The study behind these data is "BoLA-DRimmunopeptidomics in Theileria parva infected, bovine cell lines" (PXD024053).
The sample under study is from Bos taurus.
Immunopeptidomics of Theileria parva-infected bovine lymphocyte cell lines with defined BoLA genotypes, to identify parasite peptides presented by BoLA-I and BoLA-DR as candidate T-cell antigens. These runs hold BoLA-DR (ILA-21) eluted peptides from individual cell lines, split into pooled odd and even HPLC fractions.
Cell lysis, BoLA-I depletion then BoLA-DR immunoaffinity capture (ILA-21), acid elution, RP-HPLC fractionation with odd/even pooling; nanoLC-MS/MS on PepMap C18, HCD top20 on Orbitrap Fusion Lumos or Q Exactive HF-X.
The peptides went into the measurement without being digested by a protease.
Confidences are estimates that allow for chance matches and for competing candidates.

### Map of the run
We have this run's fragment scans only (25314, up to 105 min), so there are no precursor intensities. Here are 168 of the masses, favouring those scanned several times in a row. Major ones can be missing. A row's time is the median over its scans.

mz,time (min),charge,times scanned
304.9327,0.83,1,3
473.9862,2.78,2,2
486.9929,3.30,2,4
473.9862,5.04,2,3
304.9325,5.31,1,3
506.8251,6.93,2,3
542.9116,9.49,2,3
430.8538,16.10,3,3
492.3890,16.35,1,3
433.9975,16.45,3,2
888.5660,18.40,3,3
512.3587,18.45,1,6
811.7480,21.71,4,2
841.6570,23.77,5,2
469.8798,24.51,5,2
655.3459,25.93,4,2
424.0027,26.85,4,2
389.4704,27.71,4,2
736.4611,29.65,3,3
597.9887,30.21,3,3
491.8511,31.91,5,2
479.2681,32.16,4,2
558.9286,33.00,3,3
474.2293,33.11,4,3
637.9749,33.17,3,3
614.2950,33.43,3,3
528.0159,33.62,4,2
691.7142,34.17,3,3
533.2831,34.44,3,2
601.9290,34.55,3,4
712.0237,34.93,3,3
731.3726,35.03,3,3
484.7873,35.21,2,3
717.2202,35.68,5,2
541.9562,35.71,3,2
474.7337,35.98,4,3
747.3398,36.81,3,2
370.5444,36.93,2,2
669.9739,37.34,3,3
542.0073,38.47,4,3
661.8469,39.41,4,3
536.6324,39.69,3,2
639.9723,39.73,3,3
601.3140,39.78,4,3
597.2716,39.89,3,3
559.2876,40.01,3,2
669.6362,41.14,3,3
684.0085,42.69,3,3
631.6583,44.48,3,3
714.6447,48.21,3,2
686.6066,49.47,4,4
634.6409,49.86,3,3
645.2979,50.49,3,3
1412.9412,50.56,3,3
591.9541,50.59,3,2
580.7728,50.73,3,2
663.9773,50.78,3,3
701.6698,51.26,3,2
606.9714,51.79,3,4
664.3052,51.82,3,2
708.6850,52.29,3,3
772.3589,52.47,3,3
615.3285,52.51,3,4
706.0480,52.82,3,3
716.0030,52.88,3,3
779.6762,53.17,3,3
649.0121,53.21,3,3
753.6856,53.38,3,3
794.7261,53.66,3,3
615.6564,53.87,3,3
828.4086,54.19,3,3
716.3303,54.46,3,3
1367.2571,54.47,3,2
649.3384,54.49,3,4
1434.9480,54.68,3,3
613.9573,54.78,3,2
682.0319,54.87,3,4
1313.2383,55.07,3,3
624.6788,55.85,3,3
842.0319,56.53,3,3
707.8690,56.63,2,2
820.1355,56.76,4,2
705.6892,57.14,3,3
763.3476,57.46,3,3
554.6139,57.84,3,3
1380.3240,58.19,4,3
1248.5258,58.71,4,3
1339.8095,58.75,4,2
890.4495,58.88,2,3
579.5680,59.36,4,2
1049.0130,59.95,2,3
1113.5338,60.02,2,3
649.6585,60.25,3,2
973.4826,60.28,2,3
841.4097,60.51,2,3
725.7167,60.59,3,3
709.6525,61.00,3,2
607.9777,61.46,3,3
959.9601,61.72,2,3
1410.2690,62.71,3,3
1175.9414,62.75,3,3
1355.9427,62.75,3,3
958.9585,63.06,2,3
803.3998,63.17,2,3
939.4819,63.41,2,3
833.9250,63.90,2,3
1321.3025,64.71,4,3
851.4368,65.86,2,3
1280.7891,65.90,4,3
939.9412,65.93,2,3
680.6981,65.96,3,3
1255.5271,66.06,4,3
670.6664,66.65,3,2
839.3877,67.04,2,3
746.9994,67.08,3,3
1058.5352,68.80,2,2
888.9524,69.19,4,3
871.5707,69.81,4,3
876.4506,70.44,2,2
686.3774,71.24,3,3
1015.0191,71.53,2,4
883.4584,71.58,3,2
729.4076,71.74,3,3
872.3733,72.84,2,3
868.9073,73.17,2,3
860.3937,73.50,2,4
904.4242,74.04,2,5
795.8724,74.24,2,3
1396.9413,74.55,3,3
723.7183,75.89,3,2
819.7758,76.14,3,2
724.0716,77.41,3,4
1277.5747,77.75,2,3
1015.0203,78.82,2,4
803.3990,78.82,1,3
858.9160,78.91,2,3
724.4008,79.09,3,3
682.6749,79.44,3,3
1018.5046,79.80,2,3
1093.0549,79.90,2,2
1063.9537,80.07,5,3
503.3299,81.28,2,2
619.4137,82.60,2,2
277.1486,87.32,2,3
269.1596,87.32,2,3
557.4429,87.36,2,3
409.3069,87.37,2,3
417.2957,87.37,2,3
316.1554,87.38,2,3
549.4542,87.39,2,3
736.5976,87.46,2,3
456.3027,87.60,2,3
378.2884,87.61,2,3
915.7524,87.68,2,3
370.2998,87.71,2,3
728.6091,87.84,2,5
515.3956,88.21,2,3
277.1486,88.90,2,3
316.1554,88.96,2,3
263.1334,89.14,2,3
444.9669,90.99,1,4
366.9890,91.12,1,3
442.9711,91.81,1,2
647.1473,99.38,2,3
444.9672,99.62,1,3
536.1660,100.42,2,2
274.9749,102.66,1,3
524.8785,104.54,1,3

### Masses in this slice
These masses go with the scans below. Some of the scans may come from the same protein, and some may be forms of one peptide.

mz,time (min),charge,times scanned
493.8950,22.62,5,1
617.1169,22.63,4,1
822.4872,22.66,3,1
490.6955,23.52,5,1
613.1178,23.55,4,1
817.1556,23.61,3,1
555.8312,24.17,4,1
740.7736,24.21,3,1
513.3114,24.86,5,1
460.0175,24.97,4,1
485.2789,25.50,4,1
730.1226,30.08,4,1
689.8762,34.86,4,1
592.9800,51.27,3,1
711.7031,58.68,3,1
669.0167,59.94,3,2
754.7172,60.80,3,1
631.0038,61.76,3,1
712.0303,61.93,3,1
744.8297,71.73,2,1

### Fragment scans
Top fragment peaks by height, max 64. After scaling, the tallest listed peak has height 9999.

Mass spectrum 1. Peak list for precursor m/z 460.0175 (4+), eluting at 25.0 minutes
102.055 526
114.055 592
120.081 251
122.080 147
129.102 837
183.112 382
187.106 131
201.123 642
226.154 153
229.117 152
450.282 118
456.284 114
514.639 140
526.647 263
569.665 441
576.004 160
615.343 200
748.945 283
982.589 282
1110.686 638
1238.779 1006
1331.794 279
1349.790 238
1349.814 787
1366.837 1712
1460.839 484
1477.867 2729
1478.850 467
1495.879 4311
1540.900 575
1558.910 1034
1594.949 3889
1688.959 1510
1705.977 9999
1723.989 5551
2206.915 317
Candidate: [Acetyl]-AEVEQKKKRTFRKF (99%)
From: Small ribosomal subunit protein uS19 (RPS15, Q56K10)
Fragment assignments:
imm(E) 102.055
b1+ 114.055
imm(F) 120.081
int EV-CO 201.123
int EV 229.117
y3+ 450.282
y10+++ 456.284
y7+ 982.589
y8+ 1110.686
y9+ 1238.779
y10-NH3+ 1349.814
y10+ 1366.837
y11-H2O+ 1477.867
y11-NH3+ 1478.850
y11+ 1495.879
y12+ 1594.949
y13-H2O+ 1705.977
y13+ 1723.989

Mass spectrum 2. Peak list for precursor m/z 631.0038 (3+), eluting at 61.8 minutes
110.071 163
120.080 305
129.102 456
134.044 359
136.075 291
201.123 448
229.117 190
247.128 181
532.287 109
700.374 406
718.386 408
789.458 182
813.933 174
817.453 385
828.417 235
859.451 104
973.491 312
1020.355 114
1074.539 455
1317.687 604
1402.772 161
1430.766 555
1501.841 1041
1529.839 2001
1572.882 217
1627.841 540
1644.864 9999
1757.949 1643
Candidate: DRIFVSVTNERLVDLD (99%)
From: TNF superfamily member 10 (TNFSF10, A0ABI0P795)
Fragment assignments:
imm(F) 120.080
y1+ 134.044
int VT 201.123
y2-H2O+ 229.117
y2+ 247.128
b4+ 532.287
b6-H2O+ 700.374
b6+ 718.386
a7+ 789.458
b14-H2O++ 813.933
b7+ 817.453
y7+ 859.451
y8+ 973.491
y9+ 1074.539
b11+ 1317.687
a12+ 1402.772
b12+ 1430.766
a13+ 1501.841
b13+ 1529.839
b14-NH3+ 1627.841
b14+ 1644.864
b15+ 1757.949

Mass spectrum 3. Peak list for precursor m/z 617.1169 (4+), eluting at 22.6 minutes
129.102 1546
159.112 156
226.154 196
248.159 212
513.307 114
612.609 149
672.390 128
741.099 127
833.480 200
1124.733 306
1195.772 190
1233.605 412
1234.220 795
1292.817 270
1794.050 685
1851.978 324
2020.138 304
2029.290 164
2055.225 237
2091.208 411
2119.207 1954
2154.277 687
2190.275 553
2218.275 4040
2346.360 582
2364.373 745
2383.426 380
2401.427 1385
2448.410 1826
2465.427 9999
Candidate: KRLRKAKKDAPPM[Oxidation]EKPEVVKT (90%)
From: Small ribosomal subunit protein uS19 (RPS15, Q56K10)
Fragment assignments:
y2+ 248.159
prec-H2O++++ 612.609
y6+ 672.390
b14++ 833.480
b9+ 1124.733
b10+ 1195.772
b11+ 1292.817
b15+ 1794.050
b17+ 2020.138
a18+ 2091.208
b18+ 2119.207
b19-CH4SO+ 2154.277
a19+ 2190.275
b19+ 2218.275
b20+ 2346.360
prec+ 2465.427

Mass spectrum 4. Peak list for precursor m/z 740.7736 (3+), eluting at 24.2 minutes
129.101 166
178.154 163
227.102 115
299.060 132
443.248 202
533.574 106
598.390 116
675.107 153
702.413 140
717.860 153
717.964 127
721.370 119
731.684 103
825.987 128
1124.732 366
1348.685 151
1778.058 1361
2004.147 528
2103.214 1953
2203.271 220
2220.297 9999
Candidate: KRLRKAKKDAPPMEKPEVV (90%)
From: Small ribosomal subunit protein uS19 (RPS15, Q56K10)
Fragment assignments:
y4+ 443.248
b10++ 598.390
b9+ 1124.732
b15+ 1778.058
b17+ 2004.147
b18+ 2103.214
prec+ 2220.297

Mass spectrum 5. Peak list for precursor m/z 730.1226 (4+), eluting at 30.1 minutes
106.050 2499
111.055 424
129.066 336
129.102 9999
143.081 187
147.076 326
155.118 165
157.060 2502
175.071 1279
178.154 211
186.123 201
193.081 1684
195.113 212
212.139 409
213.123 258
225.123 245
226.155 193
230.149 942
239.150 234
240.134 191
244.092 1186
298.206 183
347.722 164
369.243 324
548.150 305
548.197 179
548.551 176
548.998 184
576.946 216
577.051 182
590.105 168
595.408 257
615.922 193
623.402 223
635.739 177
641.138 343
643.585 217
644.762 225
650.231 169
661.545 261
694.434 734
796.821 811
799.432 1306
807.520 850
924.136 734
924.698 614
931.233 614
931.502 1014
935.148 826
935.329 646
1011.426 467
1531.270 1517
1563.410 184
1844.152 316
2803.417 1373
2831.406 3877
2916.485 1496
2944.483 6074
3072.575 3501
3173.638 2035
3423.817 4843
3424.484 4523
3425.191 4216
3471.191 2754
Candidate: no reliable match

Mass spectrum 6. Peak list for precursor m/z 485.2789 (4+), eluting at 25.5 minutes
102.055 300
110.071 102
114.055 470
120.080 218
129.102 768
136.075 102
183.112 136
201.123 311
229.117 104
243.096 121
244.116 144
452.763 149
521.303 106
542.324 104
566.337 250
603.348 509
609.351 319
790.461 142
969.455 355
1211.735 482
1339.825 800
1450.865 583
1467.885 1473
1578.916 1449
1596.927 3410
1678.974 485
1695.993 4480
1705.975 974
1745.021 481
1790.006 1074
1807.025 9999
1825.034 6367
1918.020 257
Compared with scan 1, the neutral mass is about 101.05 Da heavier. Shared peaks include that scan's b1+. Moved by the same mass: scan 1's y8+ to 1211.735 (y9+ here), y9+ to 1339.825 (y10+ here), y10+ to 1467.885 (y11+ here), y11+ to 1596.927 (y12+ here), y12+ to 1695.993 (y13+ here).
Candidate: [Acetyl]-AEVEQKKKRTFRKFT (99%)
From: Small ribosomal subunit protein uS19 (RPS15, Q56K10)
Fragment assignments:
y1-H2O+ 102.055
b1+ 114.055
imm(F) 120.080
int EV-CO 201.123
int EV 229.117
b2+ 243.096
y8++ 542.324
y12-NH3++ 790.461
y9+ 1211.735
y10+ 1339.825
y11-NH3+ 1450.865
y11+ 1467.885
y12-H2O+ 1578.916
y12+ 1596.927
y13-NH3+ 1678.974
y13+ 1695.993
y14-H2O+ 1807.025
y14+ 1825.034

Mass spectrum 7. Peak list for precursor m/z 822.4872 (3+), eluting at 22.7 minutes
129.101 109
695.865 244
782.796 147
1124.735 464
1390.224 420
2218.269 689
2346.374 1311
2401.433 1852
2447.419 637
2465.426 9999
The same neutral mass as scan 3, at another charge and at about the same time. Recurring here: scan 3's b9+, b19+ and b20+.
Candidate: KRLRKAKKDAPPM[Oxidation]EKPEVVKT (60%); or something else (40%)
From: Small ribosomal subunit protein uS19 (RPS15, Q56K10), if the peptide is right
Fragment assignments:
b9+ 1124.735
b19+ 2218.269
b20+ 2346.374
prec+ 2465.426

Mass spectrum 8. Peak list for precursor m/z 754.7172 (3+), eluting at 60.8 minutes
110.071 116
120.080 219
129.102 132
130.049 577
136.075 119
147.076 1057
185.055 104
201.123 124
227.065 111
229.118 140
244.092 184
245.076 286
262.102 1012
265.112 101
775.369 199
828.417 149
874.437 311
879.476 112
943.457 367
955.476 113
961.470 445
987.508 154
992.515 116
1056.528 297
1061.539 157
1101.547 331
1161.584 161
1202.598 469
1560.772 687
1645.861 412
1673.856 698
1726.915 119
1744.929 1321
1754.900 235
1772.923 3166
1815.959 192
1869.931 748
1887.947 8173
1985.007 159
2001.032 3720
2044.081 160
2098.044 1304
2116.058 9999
Candidate: ENDRIFVSVTNERLVDLDQ (99%)
From: TNF superfamily member 10 (TNFSF10, A0ABI0P795)
Fragment assignments:
imm(F) 120.080
y1-NH3+ 130.049
y1+ 147.076
int VT 201.123
b2-NH3+ 227.065
int DL 229.118
b2+ 244.092
y2-NH3+ 245.076
y2+ 262.102
b6+ 775.369
b14-H2O++ 828.417
b7+ 874.437
b8-H2O+ 943.457
b8+ 961.470
y8+ 987.508
b17-NH3++ 992.515
y9+ 1101.547
b10+ 1161.584
y10+ 1202.598
b13+ 1560.772
a14+ 1645.861
b14+ 1673.856
a15+ 1744.929
b15-H2O+ 1754.900
b15+ 1772.923
b16-H2O+ 1869.931
b16+ 1887.947
b17+ 2001.032
b18-H2O+ 2098.044
b18+ 2116.058

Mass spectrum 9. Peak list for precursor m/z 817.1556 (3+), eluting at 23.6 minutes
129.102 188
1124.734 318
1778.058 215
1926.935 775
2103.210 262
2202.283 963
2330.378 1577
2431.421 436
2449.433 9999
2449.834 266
Relative to scan 3, the neutral mass is about 15.99 Da lighter. Shared peaks include that scan's b9+. Moved by the same mass: scan 3's b15+ to 1778.058, b18+ to 2103.210, b19+ to 2202.283, b20+ to 2330.378.
Candidate: KRLRKAKKDAPPMEKPEVVKT (90%)
From: Small ribosomal subunit protein uS19 (RPS15, Q56K10)
Fragment assignments:
b9+ 1124.734
b15+ 1778.058
b18+ 2103.210
b19+ 2202.283
b20+ 2330.378
prec+ 2449.433

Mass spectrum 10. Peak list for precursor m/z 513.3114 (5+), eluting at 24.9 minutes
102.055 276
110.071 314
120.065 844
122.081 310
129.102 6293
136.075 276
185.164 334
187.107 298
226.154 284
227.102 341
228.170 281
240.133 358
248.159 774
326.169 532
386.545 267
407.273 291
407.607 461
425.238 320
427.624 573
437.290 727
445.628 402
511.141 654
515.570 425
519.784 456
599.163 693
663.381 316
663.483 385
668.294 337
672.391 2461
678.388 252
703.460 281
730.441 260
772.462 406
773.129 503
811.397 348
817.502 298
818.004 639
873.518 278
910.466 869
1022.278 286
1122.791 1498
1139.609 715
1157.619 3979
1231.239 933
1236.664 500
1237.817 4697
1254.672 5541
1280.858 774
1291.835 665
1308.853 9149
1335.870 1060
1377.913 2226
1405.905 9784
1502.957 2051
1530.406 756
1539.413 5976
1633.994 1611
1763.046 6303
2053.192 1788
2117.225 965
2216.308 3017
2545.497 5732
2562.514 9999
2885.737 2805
Relative to scan 3, the neutral mass is about 97.08 Da heavier. The peaks in common include that scan's y2+ and y6+. Shifted by that mass: that scan's b17+ to 2117.225 (b18+ here), b18+ to 2216.308 (b19+ here).
Candidate: LKRLRKAKKDAPPMEKPEVVKT (99%)
From: Small ribosomal subunit protein uS19 (RPS15, Q56K10)
Fragment assignments:
y1-H2O+ 102.055
y1+ 120.065
int KP 226.154
int PE 227.102
int VK 228.170
y2+ 248.159
int PEV 326.169
y10+++ 386.545
int PEVV 425.238
y6+ 672.391
b12++ 703.460
b20+++ 772.462
b14++ 817.502
b15-NH3++ 873.518
b9+ 1122.791
y10-H2O+ 1139.609
y10+ 1157.619
y11-H2O+ 1236.664
b10+ 1237.817
y11+ 1254.672
a11+ 1280.858
b11-NH3+ 1291.835
b11+ 1308.853
a12+ 1377.913
b12+ 1405.905
b13+ 1502.957
b14+ 1633.994
b15+ 1763.046
b18+ 2117.225
b19+ 2216.308
prec+ 2562.514

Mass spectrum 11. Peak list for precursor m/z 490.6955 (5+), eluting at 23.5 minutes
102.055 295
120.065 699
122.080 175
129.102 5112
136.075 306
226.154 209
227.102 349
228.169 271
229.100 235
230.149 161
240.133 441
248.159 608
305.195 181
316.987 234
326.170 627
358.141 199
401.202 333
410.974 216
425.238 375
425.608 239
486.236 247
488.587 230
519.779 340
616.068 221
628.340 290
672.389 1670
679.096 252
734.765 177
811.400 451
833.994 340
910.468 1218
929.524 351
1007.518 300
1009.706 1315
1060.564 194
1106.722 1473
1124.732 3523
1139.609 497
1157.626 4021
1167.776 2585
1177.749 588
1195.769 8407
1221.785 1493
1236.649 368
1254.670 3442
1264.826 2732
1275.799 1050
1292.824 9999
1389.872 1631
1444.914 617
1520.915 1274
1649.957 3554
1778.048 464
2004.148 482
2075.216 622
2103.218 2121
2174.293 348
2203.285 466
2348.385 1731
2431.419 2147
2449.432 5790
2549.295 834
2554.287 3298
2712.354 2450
Same neutral mass as scan 9, at another charge and at about the same time. Recurring here: that scan's b9+, b15+ and b18+.
Candidate: KRLRKAKKDAPPMEKPEVVKT (99%)
From: Small ribosomal subunit protein uS19 (RPS15, Q56K10)
Fragment assignments:
y1-H2O+ 102.055
y1+ 120.065
int KP 226.154
int PE 227.102
int VK 228.169
int PM 229.100
y2-H2O+ 230.149
y2+ 248.159
int PEV 326.170
int PME 358.141
int PEVV 425.238
int PMEK 486.236
y6+ 672.389
b19+++ 734.765
y8+ 929.524
b8+ 1009.706
y9+ 1060.564
b9-H2O+ 1106.722
b9+ 1124.732
y10-H2O+ 1139.609
y10+ 1157.626
a10+ 1167.776
b10-H2O+ 1177.749
b10+ 1195.769
y11+ 1254.670
a11+ 1264.826
b11-NH3+ 1275.799
b11+ 1292.824
b12+ 1389.872
b13+ 1520.915
b14+ 1649.957
b15+ 1778.048
b17+ 2004.148
a18+ 2075.216
b18+ 2103.218
prec+ 2449.432

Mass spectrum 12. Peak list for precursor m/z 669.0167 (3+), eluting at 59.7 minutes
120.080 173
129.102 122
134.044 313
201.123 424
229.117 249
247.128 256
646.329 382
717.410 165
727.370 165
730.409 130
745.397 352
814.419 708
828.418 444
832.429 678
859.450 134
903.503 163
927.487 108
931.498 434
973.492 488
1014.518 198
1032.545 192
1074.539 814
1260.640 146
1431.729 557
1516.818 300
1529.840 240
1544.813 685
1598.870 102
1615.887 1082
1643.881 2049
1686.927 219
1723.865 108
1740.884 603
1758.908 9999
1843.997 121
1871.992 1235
Against scan 2, the neutral mass is about 114.04 Da heavier. Shared peaks include scan 2's y1+, y2+, y7+, y8+ and y9+. Moved by the same mass: scan 2's b4+ to 646.329 (b5+ here), b6+ to 832.429 (b7+ here), b7+ to 931.498 (b8+ here), b11+ to 1431.729 (b12+ here), b12+ to 1544.813 (b13+ here).
Candidate: NDRIFVSVTNERLVDLD (99%)
From: TNF superfamily member 10 (TNFSF10, A0ABI0P795)
Fragment assignments:
imm(F) 120.080
y1+ 134.044
int VT 201.123
y2-H2O+ 229.117
y2+ 247.128
b5+ 646.329
y6+ 730.409
b6+ 745.397
b7-H2O+ 814.419
b7+ 832.429
y7+ 859.450
a8+ 903.503
b16-H2O++ 927.487
b8+ 931.498
y8+ 973.492
b9+ 1032.545
y9+ 1074.539
y11+ 1260.640
b12+ 1431.729
a13+ 1516.818
b13+ 1544.813
a14+ 1615.887
b14+ 1643.881
b15-H2O+ 1740.884
b15+ 1758.908
a16+ 1843.997
b16+ 1871.992

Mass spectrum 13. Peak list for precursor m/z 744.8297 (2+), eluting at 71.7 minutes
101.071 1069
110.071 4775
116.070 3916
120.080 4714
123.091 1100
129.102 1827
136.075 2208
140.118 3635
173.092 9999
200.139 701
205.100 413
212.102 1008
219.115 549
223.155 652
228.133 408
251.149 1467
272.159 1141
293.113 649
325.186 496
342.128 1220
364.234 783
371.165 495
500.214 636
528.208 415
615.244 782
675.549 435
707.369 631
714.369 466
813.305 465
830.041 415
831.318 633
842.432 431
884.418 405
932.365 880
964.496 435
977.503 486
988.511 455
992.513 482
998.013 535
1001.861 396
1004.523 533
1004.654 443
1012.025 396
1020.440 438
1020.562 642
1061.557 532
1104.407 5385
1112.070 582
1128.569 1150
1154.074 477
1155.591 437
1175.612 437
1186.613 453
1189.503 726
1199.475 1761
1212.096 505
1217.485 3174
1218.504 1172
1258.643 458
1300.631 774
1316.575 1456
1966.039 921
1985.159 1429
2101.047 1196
Candidate: DPEWSSETDGLVGP (99%)
From: Transmembrane protein 179B (TMEM179B, A0AAA9TQV5)
Fragment assignments:
y1+ 116.070
y2+ 173.092
y3+ 272.159
b3+ 342.128
a4+ 500.214
b4+ 528.208
b5+ 615.244
b7-H2O+ 813.305
b7+ 831.318
b8+ 932.365
b10+ 1104.407
a11+ 1189.503
b11-H2O+ 1199.475
b11+ 1217.485
b12+ 1316.575

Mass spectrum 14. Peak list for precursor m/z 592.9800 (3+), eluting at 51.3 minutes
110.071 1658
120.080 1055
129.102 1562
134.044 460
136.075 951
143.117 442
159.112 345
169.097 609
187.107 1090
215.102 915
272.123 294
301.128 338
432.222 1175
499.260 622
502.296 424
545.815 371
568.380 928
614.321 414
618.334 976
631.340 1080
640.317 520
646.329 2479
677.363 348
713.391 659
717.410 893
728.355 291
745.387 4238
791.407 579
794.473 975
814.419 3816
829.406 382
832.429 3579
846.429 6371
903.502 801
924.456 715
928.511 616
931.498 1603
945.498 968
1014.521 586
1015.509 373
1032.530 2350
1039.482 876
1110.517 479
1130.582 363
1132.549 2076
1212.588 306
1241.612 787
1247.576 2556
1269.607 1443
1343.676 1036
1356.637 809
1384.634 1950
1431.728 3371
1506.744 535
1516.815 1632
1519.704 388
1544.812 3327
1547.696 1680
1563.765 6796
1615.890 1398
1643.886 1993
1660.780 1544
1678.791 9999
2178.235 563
Relative to scan 12, the neutral mass is about 228.11 Da lighter. The peaks in common include scan 12's b5+, b7+, b8+, b12+, b13+, b14+ and y1+. Moved by the same mass: that scan's y6+ to 502.296 (y4+ here), y7+ to 631.340 (y5+ here), y9+ to 846.429 (y7+ here).
Candidate: NDRIFVSVTNERLVD (99%)
From: TNF superfamily member 10 (TNFSF10, A0ABI0P795)
Fragment assignments:
imm(F) 120.080
y1+ 134.044
int VS-CO 159.112
int VS-H2O 169.097
int VS 187.107
y2-H2O+ 215.102
b4+ 499.260
y4+ 502.296
a5+ 618.334
y5+ 631.340
b5+ 646.329
y6-NH3+ 728.355
b7-H2O+ 814.419
y7-NH3+ 829.406
b7+ 832.429
y7+ 846.429
a8+ 903.502
b8+ 931.498
y8+ 945.498
b9-NH3+ 1015.509
b12+ 1431.728
a13+ 1516.815
b13+ 1544.812
a14+ 1615.890
b14+ 1643.886
Likely also present: VDGYFRLTADAHHYL/3 at m/z 593.29, with b3+ 272.123, y3+ 432.222, y5+ 640.317, y11+ 1343.676, y12+ 1506.744, y13+ 1563.765, y14+ 1678.791

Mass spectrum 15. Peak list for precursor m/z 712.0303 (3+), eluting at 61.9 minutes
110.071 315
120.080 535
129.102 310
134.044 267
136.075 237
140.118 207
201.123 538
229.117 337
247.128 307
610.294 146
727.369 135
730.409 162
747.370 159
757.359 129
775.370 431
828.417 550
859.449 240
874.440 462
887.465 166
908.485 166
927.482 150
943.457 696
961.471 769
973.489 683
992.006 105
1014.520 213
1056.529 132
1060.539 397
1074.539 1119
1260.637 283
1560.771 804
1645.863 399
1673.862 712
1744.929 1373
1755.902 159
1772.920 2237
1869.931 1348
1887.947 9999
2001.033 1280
Relative to scan 8, this peptide measures about 128.06 Da lighter. Shared peaks include that scan's b6+, b7+, b8+, b13+, b14+, b15+, b16+ and b17+. Shifted by that mass: that scan's y2+ to 134.044 (y1+ here), y8+ to 859.449 (y7+ here), y9+ to 973.489 (y8+ here), y10+ to 1074.539 (y9+ here).
Candidate: ENDRIFVSVTNERLVDLD (99%)
From: TNF superfamily member 10 (TNFSF10, A0ABI0P795)
Fragment assignments:
imm(F) 120.080
y1+ 134.044
int VT 201.123
y2-H2O+ 229.117
y2+ 247.128
b5-H2O+ 610.294
y6+ 730.409
b6-H2O+ 757.359
b6+ 775.370
y7+ 859.449
b7+ 874.440
b8-H2O+ 943.457
b8+ 961.471
y8+ 973.489
b17-H2O++ 992.006
y9-H2O+ 1056.529
b9+ 1060.539
y9+ 1074.539
y11+ 1260.637
b13+ 1560.771
a14+ 1645.863
b14+ 1673.862
a15+ 1744.929
b15-NH3+ 1755.902
b15+ 1772.920
b16-H2O+ 1869.931
b16+ 1887.947
b17+ 2001.033

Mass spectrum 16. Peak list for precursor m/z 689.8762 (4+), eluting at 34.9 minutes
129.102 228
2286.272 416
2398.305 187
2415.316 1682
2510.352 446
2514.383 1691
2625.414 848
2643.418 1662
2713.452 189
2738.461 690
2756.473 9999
Relative to scan 6, this peptide measures about 818.39 Da heavier. Shifted by that mass: scan 6's y11+ to 2286.272 (y18+ here), y12+ to 2415.316 (y19+ here), y13+ to 2514.383 (y20+ here), y14+ to 2643.418 (y21+ here).
Candidate: [Acetyl]-AEVEQKKKRTFRKFTYRGVDLD (60%); or something else (40%)
From: Small ribosomal subunit protein uS19 (RPS15, Q56K10), if the peptide is right
Fragment assignments:
y18+ 2286.272
y19-NH3+ 2398.305
y19+ 2415.316
b20+ 2510.352
y20+ 2514.383
y21-H2O+ 2625.414
y21+ 2643.418
prec+ 2756.473

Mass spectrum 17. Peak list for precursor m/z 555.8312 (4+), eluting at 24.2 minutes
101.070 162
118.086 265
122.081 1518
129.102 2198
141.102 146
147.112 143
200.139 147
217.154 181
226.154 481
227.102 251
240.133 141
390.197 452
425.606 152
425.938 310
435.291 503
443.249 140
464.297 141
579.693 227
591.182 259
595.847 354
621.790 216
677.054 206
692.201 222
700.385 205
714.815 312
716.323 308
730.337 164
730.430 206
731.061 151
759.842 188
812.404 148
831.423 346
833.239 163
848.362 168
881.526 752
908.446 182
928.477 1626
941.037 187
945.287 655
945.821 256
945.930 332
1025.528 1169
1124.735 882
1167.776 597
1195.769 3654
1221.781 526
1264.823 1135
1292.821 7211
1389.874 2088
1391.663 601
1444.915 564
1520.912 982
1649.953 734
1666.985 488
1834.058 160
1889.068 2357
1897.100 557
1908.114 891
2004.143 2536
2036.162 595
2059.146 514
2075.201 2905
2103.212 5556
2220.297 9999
The same neutral mass as scan 4, in a different charge state and at about the same time. The peaks in common include that scan's b9+, b17+, b18+ and y4+.
Candidate: KRLRKAKKDAPPMEKPEVV (99%)
From: Small ribosomal subunit protein uS19 (RPS15, Q56K10)
Fragment assignments:
y1+ 118.086
int KA 200.139
y2+ 217.154
int KP 226.154
int PE 227.102
y4+ 443.249
y6+ 700.385
y7+ 831.423
y8+ 928.477
y9+ 1025.528
b9+ 1124.735
a10+ 1167.776
b10+ 1195.769
a11+ 1264.823
b11+ 1292.821
b12+ 1389.874
b13+ 1520.912
b14+ 1649.953
b17+ 2004.143
b18+ 2103.212
prec+ 2220.297

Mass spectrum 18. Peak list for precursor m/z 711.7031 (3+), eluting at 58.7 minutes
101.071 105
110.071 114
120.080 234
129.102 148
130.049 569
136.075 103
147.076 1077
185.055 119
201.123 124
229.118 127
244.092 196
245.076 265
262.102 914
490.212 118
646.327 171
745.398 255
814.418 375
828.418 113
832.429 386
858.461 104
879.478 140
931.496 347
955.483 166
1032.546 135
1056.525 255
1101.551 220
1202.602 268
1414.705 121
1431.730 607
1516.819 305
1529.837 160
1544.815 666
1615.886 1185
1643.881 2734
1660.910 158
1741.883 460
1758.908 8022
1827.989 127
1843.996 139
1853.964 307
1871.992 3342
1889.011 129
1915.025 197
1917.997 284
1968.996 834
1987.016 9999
Compared with scan 12, this peptide measures about 128.06 Da heavier. Shared peaks include scan 12's b7+, b8+, b9+, b12+, b13+, b14+, b15+ and b16+. Moved by the same mass: that scan's y1+ to 262.102 (y2+ here), y6+ to 858.461 (y7+ here), y8+ to 1101.551 (y9+ here), y9+ to 1202.602 (y10+ here).
Candidate: NDRIFVSVTNERLVDLDQ (99%)
From: TNF superfamily member 10 (TNFSF10, A0ABI0P795)
Fragment assignments:
imm(Q) 101.071
imm(F) 120.080
y1-NH3+ 130.049
y1+ 147.076
int VT 201.123
int DL 229.118
y2-H2O+ 244.092
y2-NH3+ 245.076
y2+ 262.102
y4+ 490.212
b5+ 646.327
b6+ 745.398
b7-H2O+ 814.418
b7+ 832.429
y7+ 858.461
b8+ 931.496
b9+ 1032.546
y9+ 1101.551
y10+ 1202.602
b12-NH3+ 1414.705
b12+ 1431.730
a13+ 1516.819
b13+ 1544.815
a14+ 1615.886
b14+ 1643.881
b15-NH3+ 1741.883
b15+ 1758.908
a16+ 1843.996
b16+ 1871.992
b17-H2O+ 1968.996
b17+ 1987.016

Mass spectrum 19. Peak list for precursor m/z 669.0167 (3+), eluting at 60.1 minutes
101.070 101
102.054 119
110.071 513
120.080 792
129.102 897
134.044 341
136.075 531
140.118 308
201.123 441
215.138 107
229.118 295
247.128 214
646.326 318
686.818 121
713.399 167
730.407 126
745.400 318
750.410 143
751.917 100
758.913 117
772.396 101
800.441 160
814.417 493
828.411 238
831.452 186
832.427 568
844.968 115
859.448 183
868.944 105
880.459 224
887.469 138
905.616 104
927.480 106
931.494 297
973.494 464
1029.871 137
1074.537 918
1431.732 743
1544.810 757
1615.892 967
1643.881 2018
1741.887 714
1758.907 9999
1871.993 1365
Same precursor as scan 12 and at about the same time. Recurring here: scan 12's b15+, b16+, y1+, y2+, y6+, y7+, y8+ and y9+.
Candidate: NDRIFVSVTNERLVDLD (99%)
From: TNF superfamily member 10 (TNFSF10, A0ABI0P795)
Fragment assignments:
imm(E) 102.054
imm(F) 120.080
y1+ 134.044
int VT 201.123
y2-H2O+ 229.118
y2+ 247.128
b5+ 646.326
y6+ 730.407
b6+ 745.400
b7-H2O+ 814.417
b7+ 832.427
y7+ 859.448
b8+ 931.494
y8+ 973.494
y9+ 1074.537
b12+ 1431.732
b13+ 1544.810
a14+ 1615.892
b14+ 1643.881
b15-NH3+ 1741.887
b15+ 1758.907
b16+ 1871.993

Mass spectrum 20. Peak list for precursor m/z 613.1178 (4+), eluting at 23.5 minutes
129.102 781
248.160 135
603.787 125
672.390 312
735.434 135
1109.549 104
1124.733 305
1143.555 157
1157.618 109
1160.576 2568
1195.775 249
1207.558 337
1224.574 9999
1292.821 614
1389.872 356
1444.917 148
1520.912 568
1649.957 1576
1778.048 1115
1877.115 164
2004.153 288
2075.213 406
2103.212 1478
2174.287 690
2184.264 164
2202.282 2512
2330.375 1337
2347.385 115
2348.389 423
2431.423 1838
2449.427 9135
The same neutral mass as scan 11, at another charge and at about the same time. Recurring here: that scan's b13+, b14+, b15+, b17+, b18+, y2+, y6+ and y10+.
Candidate: KRLRKAKKDAPPMEKPEVVKT (99%)
From: Small ribosomal subunit protein uS19 (RPS15, Q56K10)
Fragment assignments:
y2+ 248.160
y6+ 672.390
b9+ 1124.733
y10+ 1157.618
b10+ 1195.775
b11+ 1292.821
b12+ 1389.872
b13+ 1520.912
b14+ 1649.957
b15+ 1778.048
b17+ 2004.153
a18+ 2075.213
b18+ 2103.212
a19+ 2174.287
b19-H2O+ 2184.264
b19+ 2202.282
b20+ 2330.375
prec+ 2449.427

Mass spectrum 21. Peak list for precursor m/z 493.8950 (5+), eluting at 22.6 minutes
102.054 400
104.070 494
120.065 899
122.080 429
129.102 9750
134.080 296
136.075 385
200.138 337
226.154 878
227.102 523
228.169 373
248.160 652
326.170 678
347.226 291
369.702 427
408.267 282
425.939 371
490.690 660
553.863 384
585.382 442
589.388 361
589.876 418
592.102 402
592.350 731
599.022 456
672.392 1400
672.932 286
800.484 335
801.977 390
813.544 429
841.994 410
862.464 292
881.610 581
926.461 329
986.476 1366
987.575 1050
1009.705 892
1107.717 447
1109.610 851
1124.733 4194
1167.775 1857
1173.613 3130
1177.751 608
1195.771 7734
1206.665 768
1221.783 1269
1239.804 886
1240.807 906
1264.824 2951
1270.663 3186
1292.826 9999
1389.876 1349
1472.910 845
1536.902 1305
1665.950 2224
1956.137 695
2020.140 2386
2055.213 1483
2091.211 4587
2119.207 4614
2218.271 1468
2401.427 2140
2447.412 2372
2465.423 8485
Same neutral mass as scan 3, in a different charge state and at about the same time. The peaks in common include scan 3's b9+, b10+, b11+, b17+, b18+, b19+, y2+ and y6+.
Candidate: KRLRKAKKDAPPM[Oxidation]EKPEVVKT (99%)
From: Small ribosomal subunit protein uS19 (RPS15, Q56K10)
Fragment assignments:
y1-H2O+ 102.054
y1+ 120.065
int KA 200.138
int KP 226.154
int PE 227.102
int VK 228.169
y2+ 248.160
int PEV 326.170
y3+ 347.226
b9-H2O++ 553.863
b10-H2O++ 589.388
b10-NH3++ 589.876
y6+ 672.392
y7+ 800.484
b7+ 881.610
b8+ 1009.705
b9-NH3+ 1107.717
y10-CH4SO+ 1109.610
b9+ 1124.733
a10+ 1167.775
y10+ 1173.613
b10-H2O+ 1177.751
b10+ 1195.771
y11-CH4SO+ 1206.665
a11+ 1264.824
y11+ 1270.663
b11+ 1292.826
b12+ 1389.876
b13-CH4SO+ 1472.910
b13+ 1536.902
b14+ 1665.950
b17-CH4SO+ 1956.137
b17+ 2020.140
b18-CH4SO+ 2055.213
a18+ 2091.211
b18+ 2119.207
b19+ 2218.271
prec+ 2465.423

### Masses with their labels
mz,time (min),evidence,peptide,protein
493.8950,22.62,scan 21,KRLRKAKKDAPPM[Oxidation]EKPEVVKT,RPS15
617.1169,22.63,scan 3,KRLRKAKKDAPPM[Oxidation]EKPEVVKT,RPS15
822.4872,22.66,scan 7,KRLRKAKKDAPPM[Oxidation]EKPEVVKT (uncertain),"RPS15, if the peptide is right"
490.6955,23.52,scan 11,KRLRKAKKDAPPMEKPEVVKT,RPS15
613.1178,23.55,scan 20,KRLRKAKKDAPPMEKPEVVKT,RPS15
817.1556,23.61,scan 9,KRLRKAKKDAPPMEKPEVVKT,RPS15
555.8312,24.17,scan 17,KRLRKAKKDAPPMEKPEVV,RPS15
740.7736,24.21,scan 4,KRLRKAKKDAPPMEKPEVV,RPS15
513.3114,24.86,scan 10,LKRLRKAKKDAPPMEKPEVVKT,RPS15
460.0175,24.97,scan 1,[Acetyl]-AEVEQKKKRTFRKF,RPS15
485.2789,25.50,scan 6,[Acetyl]-AEVEQKKKRTFRKFT,RPS15
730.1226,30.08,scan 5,not assigned,-
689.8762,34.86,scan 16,[Acetyl]-AEVEQKKKRTFRKFTYRGVDLD (uncertain),"RPS15, if the peptide is right"
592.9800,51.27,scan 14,NDRIFVSVTNERLVD,TNFSF10
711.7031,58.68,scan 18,NDRIFVSVTNERLVDLDQ,TNFSF10
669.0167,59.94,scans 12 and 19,NDRIFVSVTNERLVDLD,TNFSF10
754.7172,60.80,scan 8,ENDRIFVSVTNERLVDLDQ,TNFSF10
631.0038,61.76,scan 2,DRIFVSVTNERLVDLD,TNFSF10
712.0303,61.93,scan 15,ENDRIFVSVTNERLVDLD,TNFSF10
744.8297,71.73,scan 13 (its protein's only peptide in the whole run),DPEWSSETDGLVGP,TMEM179B (rests on one peptide)

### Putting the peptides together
- Scans 1, 3, 4, 6, 9, 10, 11, 17, 20 and 21: 5 peptides of Small ribosomal subunit protein uS19 (RPS15, Q56K10). These scans cover residues 2-16 and 57-78 of its 145 residues. Scans 7 and 16 may belong here too.
- Scans 2, 8, 12, 14, 15, 18 and 19: 6 peptides of TNF superfamily member 10 (TNFSF10, A0ABI0P795). These scans cover residues 318-336 of its 347 residues.